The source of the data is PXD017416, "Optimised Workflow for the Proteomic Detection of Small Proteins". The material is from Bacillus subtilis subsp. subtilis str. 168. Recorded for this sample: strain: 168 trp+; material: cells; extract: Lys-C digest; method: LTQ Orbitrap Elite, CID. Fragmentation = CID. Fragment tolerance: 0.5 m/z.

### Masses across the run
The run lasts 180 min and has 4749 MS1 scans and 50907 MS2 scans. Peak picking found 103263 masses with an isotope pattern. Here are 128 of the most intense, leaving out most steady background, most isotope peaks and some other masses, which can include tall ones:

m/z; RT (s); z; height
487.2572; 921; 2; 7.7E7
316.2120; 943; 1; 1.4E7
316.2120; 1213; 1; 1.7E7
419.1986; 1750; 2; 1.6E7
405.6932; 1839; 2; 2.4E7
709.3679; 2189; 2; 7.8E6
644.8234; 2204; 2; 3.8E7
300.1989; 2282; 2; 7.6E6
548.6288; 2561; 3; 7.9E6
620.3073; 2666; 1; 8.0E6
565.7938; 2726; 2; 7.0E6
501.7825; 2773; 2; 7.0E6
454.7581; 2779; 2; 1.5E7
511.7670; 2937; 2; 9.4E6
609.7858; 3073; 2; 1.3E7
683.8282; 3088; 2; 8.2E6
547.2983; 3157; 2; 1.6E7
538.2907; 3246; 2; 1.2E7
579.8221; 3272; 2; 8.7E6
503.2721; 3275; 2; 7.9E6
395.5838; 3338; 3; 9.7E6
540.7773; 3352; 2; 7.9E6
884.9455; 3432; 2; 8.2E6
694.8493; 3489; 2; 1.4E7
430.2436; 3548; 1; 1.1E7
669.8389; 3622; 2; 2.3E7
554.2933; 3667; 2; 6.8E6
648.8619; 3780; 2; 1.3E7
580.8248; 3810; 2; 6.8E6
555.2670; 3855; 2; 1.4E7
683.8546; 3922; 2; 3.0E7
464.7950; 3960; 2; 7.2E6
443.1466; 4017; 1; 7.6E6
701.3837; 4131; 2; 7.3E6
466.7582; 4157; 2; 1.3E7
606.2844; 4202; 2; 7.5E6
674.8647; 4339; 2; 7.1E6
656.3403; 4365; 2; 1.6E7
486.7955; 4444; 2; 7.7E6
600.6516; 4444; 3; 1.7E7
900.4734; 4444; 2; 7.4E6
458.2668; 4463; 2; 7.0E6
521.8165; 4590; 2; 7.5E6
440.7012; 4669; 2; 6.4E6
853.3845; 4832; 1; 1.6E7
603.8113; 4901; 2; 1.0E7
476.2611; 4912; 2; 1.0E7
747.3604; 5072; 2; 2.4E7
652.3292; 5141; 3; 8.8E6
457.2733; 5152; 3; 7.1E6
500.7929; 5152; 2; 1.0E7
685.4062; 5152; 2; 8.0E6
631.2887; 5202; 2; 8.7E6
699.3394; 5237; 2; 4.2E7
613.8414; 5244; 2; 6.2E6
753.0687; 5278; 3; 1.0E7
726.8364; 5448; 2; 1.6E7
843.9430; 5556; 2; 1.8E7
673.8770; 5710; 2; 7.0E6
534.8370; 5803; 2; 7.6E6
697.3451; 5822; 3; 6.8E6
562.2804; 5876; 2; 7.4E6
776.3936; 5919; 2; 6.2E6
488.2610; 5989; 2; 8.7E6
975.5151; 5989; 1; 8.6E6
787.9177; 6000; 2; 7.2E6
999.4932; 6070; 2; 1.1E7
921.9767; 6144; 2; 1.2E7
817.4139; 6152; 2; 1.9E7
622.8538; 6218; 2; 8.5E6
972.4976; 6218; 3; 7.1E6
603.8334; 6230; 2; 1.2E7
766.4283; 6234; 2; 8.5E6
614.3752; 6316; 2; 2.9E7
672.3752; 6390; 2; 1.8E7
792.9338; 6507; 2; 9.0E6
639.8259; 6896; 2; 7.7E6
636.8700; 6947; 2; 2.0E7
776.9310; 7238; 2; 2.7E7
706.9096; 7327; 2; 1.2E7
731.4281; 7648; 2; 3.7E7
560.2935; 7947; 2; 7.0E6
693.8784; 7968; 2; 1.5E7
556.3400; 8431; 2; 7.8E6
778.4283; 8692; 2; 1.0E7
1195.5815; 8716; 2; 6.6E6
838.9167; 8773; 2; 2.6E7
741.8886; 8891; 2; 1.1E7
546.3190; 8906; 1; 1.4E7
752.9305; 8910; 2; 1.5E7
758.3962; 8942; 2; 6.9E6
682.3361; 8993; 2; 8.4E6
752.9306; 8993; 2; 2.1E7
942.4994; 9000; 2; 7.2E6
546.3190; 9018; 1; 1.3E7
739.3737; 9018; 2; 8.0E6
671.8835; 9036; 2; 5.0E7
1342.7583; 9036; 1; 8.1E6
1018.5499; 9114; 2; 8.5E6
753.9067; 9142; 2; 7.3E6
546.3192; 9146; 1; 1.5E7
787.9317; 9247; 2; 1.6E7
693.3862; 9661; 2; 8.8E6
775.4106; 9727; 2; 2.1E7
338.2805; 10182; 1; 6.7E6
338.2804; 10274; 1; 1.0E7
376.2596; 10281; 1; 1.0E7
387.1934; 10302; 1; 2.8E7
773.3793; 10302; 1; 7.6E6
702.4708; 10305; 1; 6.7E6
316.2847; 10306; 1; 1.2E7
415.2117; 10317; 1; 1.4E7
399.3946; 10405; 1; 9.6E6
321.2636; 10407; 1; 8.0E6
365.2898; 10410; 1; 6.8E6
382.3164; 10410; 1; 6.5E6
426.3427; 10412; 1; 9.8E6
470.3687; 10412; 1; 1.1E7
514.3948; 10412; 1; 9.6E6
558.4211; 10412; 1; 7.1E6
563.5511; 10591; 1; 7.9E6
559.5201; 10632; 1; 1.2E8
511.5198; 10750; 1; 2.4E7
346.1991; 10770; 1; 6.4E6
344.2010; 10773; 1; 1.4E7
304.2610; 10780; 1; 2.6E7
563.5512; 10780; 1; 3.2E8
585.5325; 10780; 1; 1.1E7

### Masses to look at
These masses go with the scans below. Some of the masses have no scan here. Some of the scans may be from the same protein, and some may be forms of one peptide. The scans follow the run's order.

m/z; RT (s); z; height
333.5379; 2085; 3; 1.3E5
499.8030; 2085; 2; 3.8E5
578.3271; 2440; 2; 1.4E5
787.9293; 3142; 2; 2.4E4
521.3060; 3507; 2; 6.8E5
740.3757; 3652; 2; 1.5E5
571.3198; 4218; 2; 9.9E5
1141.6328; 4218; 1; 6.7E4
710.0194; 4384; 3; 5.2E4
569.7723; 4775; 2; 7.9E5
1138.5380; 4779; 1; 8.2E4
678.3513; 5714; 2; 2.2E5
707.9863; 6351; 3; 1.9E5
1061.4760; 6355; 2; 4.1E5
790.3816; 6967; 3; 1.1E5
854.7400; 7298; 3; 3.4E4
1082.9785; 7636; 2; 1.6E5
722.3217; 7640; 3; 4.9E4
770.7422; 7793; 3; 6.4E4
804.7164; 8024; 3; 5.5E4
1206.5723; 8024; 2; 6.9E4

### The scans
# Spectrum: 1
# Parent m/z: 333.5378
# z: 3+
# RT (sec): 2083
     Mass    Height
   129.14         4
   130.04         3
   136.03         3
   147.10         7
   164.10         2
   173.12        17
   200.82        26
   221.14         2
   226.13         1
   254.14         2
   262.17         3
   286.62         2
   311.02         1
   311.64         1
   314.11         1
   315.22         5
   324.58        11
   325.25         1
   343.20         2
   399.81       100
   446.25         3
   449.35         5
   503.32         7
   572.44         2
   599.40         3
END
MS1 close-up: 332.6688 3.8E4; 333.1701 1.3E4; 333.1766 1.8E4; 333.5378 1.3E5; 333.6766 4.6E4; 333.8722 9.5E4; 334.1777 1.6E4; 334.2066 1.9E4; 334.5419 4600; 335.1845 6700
Sequence: TVIIGDPRK - near certain
Assigned peaks:
129.14	y1-18
147.10	y1
173.12	a2
200.82	y3^2
343.20	y6^2
399.81	y7^2
449.35	y8^2
599.40	b6

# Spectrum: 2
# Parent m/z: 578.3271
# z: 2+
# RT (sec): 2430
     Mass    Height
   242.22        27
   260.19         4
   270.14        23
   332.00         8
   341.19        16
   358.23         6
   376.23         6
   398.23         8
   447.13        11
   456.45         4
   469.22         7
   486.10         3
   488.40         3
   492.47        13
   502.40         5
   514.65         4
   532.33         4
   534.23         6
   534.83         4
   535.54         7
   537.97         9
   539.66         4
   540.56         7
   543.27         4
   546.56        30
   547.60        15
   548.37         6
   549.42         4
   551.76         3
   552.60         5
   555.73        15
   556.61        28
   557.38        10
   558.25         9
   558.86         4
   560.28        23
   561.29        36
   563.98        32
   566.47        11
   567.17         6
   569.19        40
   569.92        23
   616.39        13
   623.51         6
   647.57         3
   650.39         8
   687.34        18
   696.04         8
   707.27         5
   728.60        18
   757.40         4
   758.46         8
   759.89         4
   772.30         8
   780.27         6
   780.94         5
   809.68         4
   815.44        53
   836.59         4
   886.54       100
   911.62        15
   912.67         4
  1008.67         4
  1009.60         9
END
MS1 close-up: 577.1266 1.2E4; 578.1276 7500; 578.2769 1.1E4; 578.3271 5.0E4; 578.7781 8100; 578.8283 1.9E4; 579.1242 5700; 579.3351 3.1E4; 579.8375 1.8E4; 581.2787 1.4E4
Sequence: [Carbamidomethyl]-VIAGAANNQLK - likely
Assigned peaks:
242.22	a2 or y2-18
260.19	y2
270.14	b2
341.19	b3
398.23	b4
469.22	b5
502.40	y4
569.19	precursor-18^2
616.39	y5
687.34	y6
758.46	y7
815.44	y8
886.54	y9
1009.60	b10

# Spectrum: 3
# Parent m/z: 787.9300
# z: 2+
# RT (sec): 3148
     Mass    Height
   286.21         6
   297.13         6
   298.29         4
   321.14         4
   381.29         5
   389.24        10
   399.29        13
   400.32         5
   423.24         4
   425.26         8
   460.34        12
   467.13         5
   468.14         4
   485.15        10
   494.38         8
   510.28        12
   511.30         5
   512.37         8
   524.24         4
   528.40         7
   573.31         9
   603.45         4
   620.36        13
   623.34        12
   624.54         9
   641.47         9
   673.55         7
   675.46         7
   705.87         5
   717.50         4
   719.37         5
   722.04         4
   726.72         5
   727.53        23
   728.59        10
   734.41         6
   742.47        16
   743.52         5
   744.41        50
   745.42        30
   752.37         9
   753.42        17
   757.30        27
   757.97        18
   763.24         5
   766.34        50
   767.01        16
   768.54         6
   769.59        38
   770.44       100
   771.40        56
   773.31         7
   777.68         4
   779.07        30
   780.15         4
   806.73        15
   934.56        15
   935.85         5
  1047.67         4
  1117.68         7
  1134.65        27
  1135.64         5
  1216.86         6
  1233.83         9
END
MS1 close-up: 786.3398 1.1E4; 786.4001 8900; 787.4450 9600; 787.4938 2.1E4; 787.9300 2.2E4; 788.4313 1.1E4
Sequence: QNVVSLQSVQK[Carbamyl]SSK - likely / QNVVSLQSVQKSSK[Carbamyl] - long shot
Positional isomers that this scan does not fully resolve.
Assigned peaks under the best match:
321.14	y3
423.24	b4-18
510.28	b5-18
528.40	b5
603.45	y5-17
620.36	y5
623.34	b6-18
641.47	b6
719.37	y6
752.37	b7-17
769.59	b7
779.07	precursor-18^2
934.56	y8
1047.67	y9
1117.68	y10-17
1134.65	y10
1135.64	y10+i
1233.83	y11

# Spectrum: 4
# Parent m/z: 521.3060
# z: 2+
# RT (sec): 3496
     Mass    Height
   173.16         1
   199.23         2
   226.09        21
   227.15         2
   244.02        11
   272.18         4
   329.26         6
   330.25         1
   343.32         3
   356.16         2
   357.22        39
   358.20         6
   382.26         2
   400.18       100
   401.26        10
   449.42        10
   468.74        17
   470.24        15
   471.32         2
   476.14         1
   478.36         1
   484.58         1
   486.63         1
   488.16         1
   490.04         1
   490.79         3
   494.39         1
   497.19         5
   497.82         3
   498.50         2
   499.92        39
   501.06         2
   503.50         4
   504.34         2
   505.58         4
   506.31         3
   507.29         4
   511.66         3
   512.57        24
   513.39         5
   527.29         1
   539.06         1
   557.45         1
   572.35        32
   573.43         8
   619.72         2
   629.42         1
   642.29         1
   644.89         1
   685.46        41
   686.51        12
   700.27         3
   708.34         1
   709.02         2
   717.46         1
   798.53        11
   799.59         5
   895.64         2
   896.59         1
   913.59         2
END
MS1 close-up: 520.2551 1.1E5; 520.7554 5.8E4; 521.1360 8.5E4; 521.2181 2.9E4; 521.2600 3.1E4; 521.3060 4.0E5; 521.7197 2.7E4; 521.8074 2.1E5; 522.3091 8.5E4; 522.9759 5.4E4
Sequence: [Carbamyl]-TVIIGDPRK - very likely
Assigned peaks:
226.09	b2-18
244.02	b2
329.26	a3
343.32	y6^2
357.22	b3
358.20	b3+i
400.18	y3
401.26	y3+i
449.42	y8^2
470.24	b4
471.32	b4+i
497.19	y4-18
512.57	precursor-18^2
572.35	y5
573.43	y5+i
685.46	y6
686.51	y6+i
798.53	y7
799.59	y7+i
895.64	b8
896.59	b8+i

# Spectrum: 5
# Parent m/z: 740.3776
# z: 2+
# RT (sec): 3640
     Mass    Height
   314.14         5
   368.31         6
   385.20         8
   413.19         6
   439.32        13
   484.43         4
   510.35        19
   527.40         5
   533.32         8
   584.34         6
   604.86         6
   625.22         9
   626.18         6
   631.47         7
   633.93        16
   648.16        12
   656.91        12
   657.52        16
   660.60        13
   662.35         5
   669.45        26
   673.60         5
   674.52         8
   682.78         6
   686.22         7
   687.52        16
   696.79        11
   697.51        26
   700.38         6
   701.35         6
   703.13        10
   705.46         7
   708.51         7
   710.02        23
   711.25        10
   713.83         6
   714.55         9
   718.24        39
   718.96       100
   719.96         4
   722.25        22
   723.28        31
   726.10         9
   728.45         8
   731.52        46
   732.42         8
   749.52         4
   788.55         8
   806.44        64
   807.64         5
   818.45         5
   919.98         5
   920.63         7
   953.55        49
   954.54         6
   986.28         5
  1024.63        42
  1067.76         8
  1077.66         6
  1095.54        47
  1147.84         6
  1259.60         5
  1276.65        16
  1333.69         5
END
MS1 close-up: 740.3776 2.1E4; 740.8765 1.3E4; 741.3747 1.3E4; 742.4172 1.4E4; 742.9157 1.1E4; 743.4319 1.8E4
Sequence: no peptide assigned

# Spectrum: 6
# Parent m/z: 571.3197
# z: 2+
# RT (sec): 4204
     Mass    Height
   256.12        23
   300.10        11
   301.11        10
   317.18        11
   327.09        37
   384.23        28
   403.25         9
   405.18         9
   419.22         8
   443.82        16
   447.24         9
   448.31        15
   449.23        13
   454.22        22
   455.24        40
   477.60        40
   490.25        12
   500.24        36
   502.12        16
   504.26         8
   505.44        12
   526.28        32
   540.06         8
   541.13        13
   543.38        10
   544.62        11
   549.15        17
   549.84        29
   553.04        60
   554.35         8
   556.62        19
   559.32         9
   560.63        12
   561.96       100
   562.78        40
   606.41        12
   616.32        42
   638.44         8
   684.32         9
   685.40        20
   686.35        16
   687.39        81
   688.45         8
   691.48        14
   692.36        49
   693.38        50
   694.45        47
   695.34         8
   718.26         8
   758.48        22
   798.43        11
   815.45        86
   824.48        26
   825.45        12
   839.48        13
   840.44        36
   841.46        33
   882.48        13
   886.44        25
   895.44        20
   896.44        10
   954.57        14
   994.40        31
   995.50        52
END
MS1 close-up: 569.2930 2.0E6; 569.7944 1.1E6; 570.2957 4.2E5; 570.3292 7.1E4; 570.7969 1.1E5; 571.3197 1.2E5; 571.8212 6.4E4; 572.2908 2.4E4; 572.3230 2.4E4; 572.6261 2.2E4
Sequence: [Carbamyl]-VIAGAANNQLK - very likely
Assigned peaks:
256.12	b2
327.09	b3
384.23	b4
443.82	y9^2
455.24	b5
500.24	y10^2
526.28	b6
561.96	precursor-18^2
616.32	y5
687.39	y6
688.45	y6+i
758.48	y7
798.43	y8-17
815.45	y8
882.48	b9
886.44	y9
995.50	b10

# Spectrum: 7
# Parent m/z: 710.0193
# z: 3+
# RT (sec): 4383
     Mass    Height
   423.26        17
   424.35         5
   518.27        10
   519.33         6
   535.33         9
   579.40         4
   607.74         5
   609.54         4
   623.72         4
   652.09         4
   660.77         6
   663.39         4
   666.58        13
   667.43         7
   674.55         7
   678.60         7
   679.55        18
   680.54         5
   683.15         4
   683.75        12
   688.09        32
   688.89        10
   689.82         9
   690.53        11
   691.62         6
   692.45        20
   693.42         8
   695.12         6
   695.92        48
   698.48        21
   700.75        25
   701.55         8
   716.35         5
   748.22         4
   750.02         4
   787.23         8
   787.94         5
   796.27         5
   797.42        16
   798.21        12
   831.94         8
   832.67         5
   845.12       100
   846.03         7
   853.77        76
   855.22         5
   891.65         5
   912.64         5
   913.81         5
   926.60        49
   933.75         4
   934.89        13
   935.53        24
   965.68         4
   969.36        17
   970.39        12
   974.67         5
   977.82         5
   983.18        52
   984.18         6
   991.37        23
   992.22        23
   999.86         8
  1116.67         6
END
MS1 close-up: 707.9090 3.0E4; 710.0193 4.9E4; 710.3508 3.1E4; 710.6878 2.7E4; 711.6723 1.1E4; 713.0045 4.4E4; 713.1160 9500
Sequence: [Carbamyl]-RGYDVVASTGNREAADYLK - likely
Assigned peaks:
423.26	y3
424.35	y3+i
518.27	b4-17
535.33	b4
698.48	y13^2
797.42	y15^2
853.77	b16^2
934.89	b17^2
991.37	b18^2

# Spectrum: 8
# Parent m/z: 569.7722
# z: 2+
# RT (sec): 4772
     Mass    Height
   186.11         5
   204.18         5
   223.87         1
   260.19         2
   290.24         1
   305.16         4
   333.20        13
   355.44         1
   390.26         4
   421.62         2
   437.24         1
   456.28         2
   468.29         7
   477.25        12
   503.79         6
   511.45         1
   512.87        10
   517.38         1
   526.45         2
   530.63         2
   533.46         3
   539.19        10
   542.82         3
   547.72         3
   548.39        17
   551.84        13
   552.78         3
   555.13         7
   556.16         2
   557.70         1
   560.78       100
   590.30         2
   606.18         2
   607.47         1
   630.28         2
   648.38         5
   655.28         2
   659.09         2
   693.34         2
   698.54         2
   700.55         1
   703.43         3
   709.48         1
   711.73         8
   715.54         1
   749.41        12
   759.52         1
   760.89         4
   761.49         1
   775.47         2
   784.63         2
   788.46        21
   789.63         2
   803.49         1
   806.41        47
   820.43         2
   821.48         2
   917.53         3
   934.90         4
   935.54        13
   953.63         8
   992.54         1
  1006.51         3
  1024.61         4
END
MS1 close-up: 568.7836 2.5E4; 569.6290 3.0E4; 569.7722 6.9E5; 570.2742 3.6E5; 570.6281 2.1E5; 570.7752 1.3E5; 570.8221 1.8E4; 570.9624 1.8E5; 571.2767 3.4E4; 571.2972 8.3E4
Sequence: [Carbamyl]-AAFGTDSLEGK - very likely
Assigned peaks:
186.11	b2
204.18	y2
305.16	a3
333.20	b3 or y3
390.26	b4
477.25	y9^2
503.79	y10-18^2
512.87	y10^2
533.46	y5
560.78	precursor-18^2
606.18	b6
648.38	y6
693.34	b7
749.41	y7
788.46	y8-18 or b8-18
806.41	y8
917.53	b9-18
935.54	b9 or y9-18
953.63	y9
1006.51	y10-18
1024.61	y10

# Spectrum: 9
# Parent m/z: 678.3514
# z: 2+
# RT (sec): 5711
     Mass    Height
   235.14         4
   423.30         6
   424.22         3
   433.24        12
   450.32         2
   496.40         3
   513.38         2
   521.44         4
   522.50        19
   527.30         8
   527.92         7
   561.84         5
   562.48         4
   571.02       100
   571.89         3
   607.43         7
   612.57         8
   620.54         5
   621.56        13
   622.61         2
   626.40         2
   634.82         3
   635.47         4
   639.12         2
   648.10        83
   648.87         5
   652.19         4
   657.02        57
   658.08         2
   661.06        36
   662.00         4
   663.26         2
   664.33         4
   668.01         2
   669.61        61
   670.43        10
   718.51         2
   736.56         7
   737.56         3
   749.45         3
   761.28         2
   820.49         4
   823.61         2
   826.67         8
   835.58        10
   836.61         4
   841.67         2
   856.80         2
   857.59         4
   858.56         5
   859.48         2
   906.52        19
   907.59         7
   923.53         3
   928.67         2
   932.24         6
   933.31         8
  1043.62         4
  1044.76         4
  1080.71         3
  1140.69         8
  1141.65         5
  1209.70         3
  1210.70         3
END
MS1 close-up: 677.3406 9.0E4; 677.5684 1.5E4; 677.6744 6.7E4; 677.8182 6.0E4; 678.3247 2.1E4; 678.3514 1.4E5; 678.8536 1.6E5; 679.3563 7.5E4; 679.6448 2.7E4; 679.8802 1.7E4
Sequence: [Carbamyl]-ATPHAVEALFEK - likely
Assigned peaks:
423.30	y3
433.24	b4-17
450.32	b4
521.44	b5
522.50	y9^2
571.02	y10^2
607.43	y5
612.57	y11-18^2
620.54	b6
621.56	y11^2
669.61	precursor-18^2
718.51	y6-18
736.56	y6
737.56	y6+i
749.45	b7
820.49	b8
835.58	y7
836.61	y7+i
906.52	y8
907.59	y8+i
1043.62	y9
1080.71	b10
1140.69	y10
1141.65	y10+i
1209.70	b11
1210.70	b11+i

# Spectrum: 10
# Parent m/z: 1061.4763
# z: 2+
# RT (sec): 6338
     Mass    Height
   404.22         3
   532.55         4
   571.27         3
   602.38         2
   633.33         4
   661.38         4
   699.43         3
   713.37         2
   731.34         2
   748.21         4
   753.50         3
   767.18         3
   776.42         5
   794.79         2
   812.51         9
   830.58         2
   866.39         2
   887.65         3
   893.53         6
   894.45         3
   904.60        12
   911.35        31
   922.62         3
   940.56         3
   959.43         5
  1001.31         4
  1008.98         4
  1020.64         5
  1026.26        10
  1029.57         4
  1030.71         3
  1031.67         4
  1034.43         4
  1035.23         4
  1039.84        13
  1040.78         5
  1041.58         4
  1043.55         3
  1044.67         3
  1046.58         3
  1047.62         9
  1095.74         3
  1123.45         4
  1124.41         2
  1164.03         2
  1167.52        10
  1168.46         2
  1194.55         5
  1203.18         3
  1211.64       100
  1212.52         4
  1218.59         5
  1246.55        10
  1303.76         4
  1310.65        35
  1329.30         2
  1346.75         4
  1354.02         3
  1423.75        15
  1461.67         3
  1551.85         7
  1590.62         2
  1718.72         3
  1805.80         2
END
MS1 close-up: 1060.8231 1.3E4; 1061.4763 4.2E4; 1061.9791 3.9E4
Sequence: YDYEQLVFC[Carbamidomethyl]QDEQSGLK - near certain
Assigned peaks:
404.22	y4
571.27	b4
661.38	y6
699.43	b5
776.42	y7
812.51	b6
893.53	b7-18
904.60	y8
911.35	b7
922.62	y15^2
1046.58	y9-18
1047.62	y9-17
1194.55	y10-17
1211.64	y10
1212.52	y10+i
1218.59	b9
1310.65	y11
1346.75	b10
1423.75	y12
1461.67	b11
1551.85	y13
1590.62	b12
1718.72	b13
1805.80	b14

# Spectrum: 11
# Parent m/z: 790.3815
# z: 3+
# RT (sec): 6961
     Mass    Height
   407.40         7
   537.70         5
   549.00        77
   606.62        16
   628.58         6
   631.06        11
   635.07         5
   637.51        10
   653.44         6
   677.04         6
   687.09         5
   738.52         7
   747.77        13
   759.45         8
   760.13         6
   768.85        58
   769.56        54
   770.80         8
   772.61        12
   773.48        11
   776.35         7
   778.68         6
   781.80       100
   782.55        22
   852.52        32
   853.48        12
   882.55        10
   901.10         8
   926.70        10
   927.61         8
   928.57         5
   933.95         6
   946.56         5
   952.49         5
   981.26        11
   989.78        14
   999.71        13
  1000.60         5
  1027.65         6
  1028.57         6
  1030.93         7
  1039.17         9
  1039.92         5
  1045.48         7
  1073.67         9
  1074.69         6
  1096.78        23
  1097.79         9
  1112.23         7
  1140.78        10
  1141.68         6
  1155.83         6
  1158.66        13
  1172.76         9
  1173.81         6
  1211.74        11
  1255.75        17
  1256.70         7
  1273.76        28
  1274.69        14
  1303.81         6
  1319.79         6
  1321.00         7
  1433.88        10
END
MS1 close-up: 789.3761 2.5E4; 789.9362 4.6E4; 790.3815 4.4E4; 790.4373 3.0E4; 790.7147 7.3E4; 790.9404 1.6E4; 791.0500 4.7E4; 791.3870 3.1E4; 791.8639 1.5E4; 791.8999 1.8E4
Sequence: EYVTGSHGDVLDPFGGSIDIYK - toss-up / EYVTGSHGDVIDPFGGSIDIYK - toss-up
I/L variants: identical fragment masses.
Assigned peaks under the best match:
549.00	y10^2
606.62	y11^2
628.58	b12-18^2
637.51	b6 or b12^2
677.04	b13-18^2
738.52	y6
747.77	y21^3
759.45	b14^2
769.56	y14^2
852.52	y8
853.48	y8+i
946.56	b9
989.78	y19^2
999.71	y9
1000.60	y9+i
1027.65	b10-18
1039.17	y20^2
1045.48	b10
1096.78	y10
1097.79	y10+i
1140.78	b11-18
1141.68	b11-18+i
1158.66	b11
1211.74	y11
1255.75	b12-18
1256.70	b12-18+i
1273.76	b12
1274.69	b12+i

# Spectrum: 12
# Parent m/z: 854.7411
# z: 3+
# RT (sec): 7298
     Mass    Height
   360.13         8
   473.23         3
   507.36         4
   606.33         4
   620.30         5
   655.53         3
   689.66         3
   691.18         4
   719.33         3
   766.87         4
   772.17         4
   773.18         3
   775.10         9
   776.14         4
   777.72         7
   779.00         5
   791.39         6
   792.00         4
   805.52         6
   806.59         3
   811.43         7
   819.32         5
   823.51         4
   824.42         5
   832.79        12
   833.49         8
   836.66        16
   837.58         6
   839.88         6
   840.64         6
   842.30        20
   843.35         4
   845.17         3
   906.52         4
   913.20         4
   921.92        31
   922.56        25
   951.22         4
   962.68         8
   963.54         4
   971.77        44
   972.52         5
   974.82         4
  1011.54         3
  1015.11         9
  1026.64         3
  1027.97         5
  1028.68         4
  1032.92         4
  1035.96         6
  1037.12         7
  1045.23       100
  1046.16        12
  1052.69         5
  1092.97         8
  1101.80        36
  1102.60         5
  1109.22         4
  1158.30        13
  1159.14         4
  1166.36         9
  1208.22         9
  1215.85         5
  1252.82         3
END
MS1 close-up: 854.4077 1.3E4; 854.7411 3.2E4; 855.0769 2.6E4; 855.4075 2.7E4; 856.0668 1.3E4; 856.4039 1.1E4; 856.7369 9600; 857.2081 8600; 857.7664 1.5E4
Sequence: MDIIFVC[Carbamidomethyl]TGNTC[Carbamidomethyl]RSPMAEALFK via the M+1 peak - near certain
Assigned peaks:
360.13	b3
473.23	b4
620.30	b5
655.53	y11^2
719.33	b6
832.79	y15-18^2
842.30	y15^2
906.52	y8
921.92	y16^2
971.77	y17^2
1045.23	y18^2
1101.80	y19^2
1158.30	y20^2
1208.22	b21^2

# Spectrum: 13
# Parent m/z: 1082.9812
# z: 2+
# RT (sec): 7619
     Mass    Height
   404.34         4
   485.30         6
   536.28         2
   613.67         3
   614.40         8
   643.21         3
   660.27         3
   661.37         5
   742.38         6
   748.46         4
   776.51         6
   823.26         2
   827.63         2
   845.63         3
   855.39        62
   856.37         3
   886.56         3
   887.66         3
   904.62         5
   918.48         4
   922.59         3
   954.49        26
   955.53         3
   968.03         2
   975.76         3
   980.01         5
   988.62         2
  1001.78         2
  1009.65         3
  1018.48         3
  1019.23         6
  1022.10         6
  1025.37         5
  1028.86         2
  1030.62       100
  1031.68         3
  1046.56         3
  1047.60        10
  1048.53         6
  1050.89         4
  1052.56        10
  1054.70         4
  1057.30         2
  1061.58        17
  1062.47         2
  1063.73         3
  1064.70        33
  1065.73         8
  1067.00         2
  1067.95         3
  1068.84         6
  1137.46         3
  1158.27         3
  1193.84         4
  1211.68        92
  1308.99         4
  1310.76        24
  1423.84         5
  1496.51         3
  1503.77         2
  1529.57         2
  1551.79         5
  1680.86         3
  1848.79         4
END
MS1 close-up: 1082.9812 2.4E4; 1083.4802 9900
Relative to scan 10, the neutral mass is about 43.01 Da heavier. Shared peaks include scan 10's y6, y7, y8, y10, y11, y12, y13 and y15^2. Shifted by that mass: scan 10's b4 to 614.40, b5 to 742.38, b6 to 855.39, b7 to 954.49, b14 to 1848.79.
Sequence: [Carbamyl]-YDYEQLVFC[Carbamidomethyl]QDEQSGLK - very likely
Assigned peaks:
404.34	y4
485.30	b3
614.40	b4
661.37	y6
742.38	b5
776.51	y7
827.63	a6
855.39	b6
856.37	b6+i
886.56	y8-18
904.62	y8
922.59	y15^2
954.49	b7
955.53	b7+i
1046.56	y9-18
1047.60	y9-17
1048.53	y9-17+i
1064.70	y9
1065.73	y9+i
1211.68	y10
1310.76	y11
1423.84	y12
1551.79	y13
1680.86	y14
1848.79	b14

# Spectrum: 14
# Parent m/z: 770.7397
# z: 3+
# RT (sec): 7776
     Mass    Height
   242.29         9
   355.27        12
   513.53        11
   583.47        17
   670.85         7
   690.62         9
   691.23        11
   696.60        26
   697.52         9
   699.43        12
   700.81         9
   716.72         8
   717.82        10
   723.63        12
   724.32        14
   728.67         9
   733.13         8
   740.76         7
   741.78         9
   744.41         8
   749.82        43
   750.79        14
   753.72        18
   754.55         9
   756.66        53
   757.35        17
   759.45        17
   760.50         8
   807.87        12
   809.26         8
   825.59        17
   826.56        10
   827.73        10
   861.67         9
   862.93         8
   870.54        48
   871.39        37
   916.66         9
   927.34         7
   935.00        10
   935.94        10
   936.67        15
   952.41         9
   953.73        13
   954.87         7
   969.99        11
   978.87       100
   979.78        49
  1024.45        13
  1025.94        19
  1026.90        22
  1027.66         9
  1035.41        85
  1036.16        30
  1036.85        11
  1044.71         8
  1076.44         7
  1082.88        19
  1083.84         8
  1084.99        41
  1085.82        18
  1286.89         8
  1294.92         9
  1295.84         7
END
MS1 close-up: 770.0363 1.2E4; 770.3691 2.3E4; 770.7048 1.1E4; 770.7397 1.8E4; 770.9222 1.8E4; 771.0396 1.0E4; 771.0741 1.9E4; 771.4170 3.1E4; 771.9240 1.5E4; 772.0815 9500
Sequence: [Carbamyl]-VVLSEPRVYAEAQEIADHLK - very likely
Assigned peaks:
242.29	b2
355.27	b3
583.47	y5
690.62	y18^3
696.60	y6
697.52	y6+i
723.63	y19^3
825.59	y7
826.56	y7+i
870.54	y15^2
935.00	y16^2
936.67	y8-17
953.73	y8
954.87	y8+i
978.87	y17^2
1024.45	y9
1035.41	y18^2
1082.88	b19^2
1084.99	y19^2
1286.89	b11

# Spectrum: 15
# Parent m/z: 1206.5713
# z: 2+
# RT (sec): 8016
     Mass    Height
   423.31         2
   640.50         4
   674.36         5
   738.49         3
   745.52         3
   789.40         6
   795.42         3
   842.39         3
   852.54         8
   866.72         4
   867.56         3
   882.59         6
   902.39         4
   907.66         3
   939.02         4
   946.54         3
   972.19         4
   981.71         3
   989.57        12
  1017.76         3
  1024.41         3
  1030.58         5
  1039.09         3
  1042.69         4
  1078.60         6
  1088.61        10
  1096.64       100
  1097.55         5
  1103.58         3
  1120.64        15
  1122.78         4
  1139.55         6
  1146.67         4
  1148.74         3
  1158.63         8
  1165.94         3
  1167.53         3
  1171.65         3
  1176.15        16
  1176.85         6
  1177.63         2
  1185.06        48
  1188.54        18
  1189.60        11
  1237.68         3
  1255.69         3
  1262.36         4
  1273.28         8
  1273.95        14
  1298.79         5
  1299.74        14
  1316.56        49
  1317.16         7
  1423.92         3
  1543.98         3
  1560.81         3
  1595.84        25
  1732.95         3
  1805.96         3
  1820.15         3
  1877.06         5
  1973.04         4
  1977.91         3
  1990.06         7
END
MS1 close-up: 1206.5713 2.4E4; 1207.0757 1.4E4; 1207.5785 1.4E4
Sequence: [Carbamyl]-EYVTGSHGDVLDPFGGSIDIYK - toss-up / [Carbamyl]-EYVTGSHGDVIDPFGGSIDIYK - toss-up
I/L variants: identical fragment masses.
Assigned peaks under the best match:
423.31	y3
738.49	y6
795.42	y7
852.54	y8
939.02	y18^2
981.71	y9-18
989.57	b9
1039.09	y20^2
1078.60	y10-18
1088.61	b10
1096.64	y10
1097.55	y10+i
1120.64	y21^2
1298.79	b12-18
1299.74	b12-17
1316.56	b12
1423.92	y13
1560.81	b14
1595.84	y15
1732.95	y16
1820.15	y17
1877.06	y18
1990.06	b19

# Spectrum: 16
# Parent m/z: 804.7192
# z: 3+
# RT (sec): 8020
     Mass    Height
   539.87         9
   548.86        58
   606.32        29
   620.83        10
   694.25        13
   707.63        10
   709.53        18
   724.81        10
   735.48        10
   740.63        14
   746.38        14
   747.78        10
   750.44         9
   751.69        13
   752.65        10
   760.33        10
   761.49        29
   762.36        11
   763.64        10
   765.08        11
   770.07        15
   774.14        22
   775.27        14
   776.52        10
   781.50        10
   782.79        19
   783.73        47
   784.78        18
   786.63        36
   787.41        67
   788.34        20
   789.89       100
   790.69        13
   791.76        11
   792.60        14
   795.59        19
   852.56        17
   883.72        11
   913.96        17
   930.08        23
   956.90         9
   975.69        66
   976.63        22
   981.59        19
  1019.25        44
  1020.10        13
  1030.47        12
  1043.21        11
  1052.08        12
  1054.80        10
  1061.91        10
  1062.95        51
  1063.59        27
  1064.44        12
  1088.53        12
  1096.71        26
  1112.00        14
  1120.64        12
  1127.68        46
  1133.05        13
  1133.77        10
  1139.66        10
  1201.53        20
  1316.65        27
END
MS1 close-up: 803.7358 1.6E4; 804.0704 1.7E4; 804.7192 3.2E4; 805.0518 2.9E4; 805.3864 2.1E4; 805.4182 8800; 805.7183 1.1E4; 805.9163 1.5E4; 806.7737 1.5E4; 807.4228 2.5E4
Sequence: [Carbamyl]-EYVTGSHGDVLDPFGGSIDIYK - long shot / [Carbamyl]-EYVTGSHGDVIDPFGGSIDIYK - long shot
I/L variants: identical fragment masses.
Assigned peaks under the best match:
548.86	y10^2
606.32	y11^2
707.63	b13^2
770.07	y14^2
795.59	y7
852.56	y8
1052.08	b20^2
1088.53	b10
1096.71	y10
1120.64	y21^2
1133.77	b21^2
1201.53	b11
1316.65	b12

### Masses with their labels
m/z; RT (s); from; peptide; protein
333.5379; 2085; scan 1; TVIIGDPRK; yqiT
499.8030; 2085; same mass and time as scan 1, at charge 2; TVIIGDPRK; yqiT
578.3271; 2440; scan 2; [Carbamidomethyl]-VIAGAANNQLK (uncertain); yqiT, if the peptide is right
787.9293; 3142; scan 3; QNVVSLQSVQK[Carbamyl]SSK (site uncertain); sepF
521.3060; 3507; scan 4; [Carbamyl]-TVIIGDPRK; yqiT
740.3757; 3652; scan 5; unlabelled; -
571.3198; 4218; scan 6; [Carbamyl]-VIAGAANNQLK; yqiT
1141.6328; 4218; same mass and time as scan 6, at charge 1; [Carbamyl]-VIAGAANNQLK; yqiT
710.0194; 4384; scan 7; [Carbamyl]-RGYDVVASTGNREAADYLK (uncertain); yhfP, if the peptide is right
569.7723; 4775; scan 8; [Carbamyl]-AAFGTDSLEGK; yqiT
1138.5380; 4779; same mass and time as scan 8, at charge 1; [Carbamyl]-AAFGTDSLEGK; yqiT
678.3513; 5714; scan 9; [Carbamyl]-ATPHAVEALFEK (uncertain); ywlE, if the peptide is right
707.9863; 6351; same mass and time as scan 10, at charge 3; YDYEQLVFC[Carbamidomethyl]QDEQSGLK; yqiT
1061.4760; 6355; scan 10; YDYEQLVFC[Carbamidomethyl]QDEQSGLK; yqiT
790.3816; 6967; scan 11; EYVTGSHGDVLDPFGGSIDIYK (I or L uncertain); ywlE
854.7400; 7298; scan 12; MDIIFVC[Carbamidomethyl]TGNTC[Carbamidomethyl]RSPMAEALFK via the M+1 peak; ywlE
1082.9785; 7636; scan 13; [Carbamyl]-YDYEQLVFC[Carbamidomethyl]QDEQSGLK; yqiT
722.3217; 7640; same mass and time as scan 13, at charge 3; [Carbamyl]-YDYEQLVFC[Carbamidomethyl]QDEQSGLK; yqiT
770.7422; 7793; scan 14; [Carbamyl]-VVLSEPRVYAEAQEIADHLK; sepF
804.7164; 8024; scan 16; [Carbamyl]-EYVTGSHGDVLDPFGGSIDIYK (only a guess); ywlE, if the peptide is right
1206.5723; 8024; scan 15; [Carbamyl]-EYVTGSHGDVLDPFGGSIDIYK (I or L uncertain); ywlE

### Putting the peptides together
- Scans 1, 4, 6, 8, 10 and 13: 4 peptides of Leucine dehydrogenase (yqiT, P54531). These scans cover residues 10-26, 81-89, 164-174 and 255-265 of its 364 residues. Scan 2 may belong here too.
- Scans 3 and 14: 2 peptides of Cell division protein SepF (sepF, O31728). These scans cover residues 50-83 of its 151 residues.
- Scans 11, 12 and 15: 2 peptides of Protein-arginine-phosphatase (ywlE, P39155). These scans cover residues 1-22 and 107-128 of its 150 residues. Scans 9 and 16 may belong here too.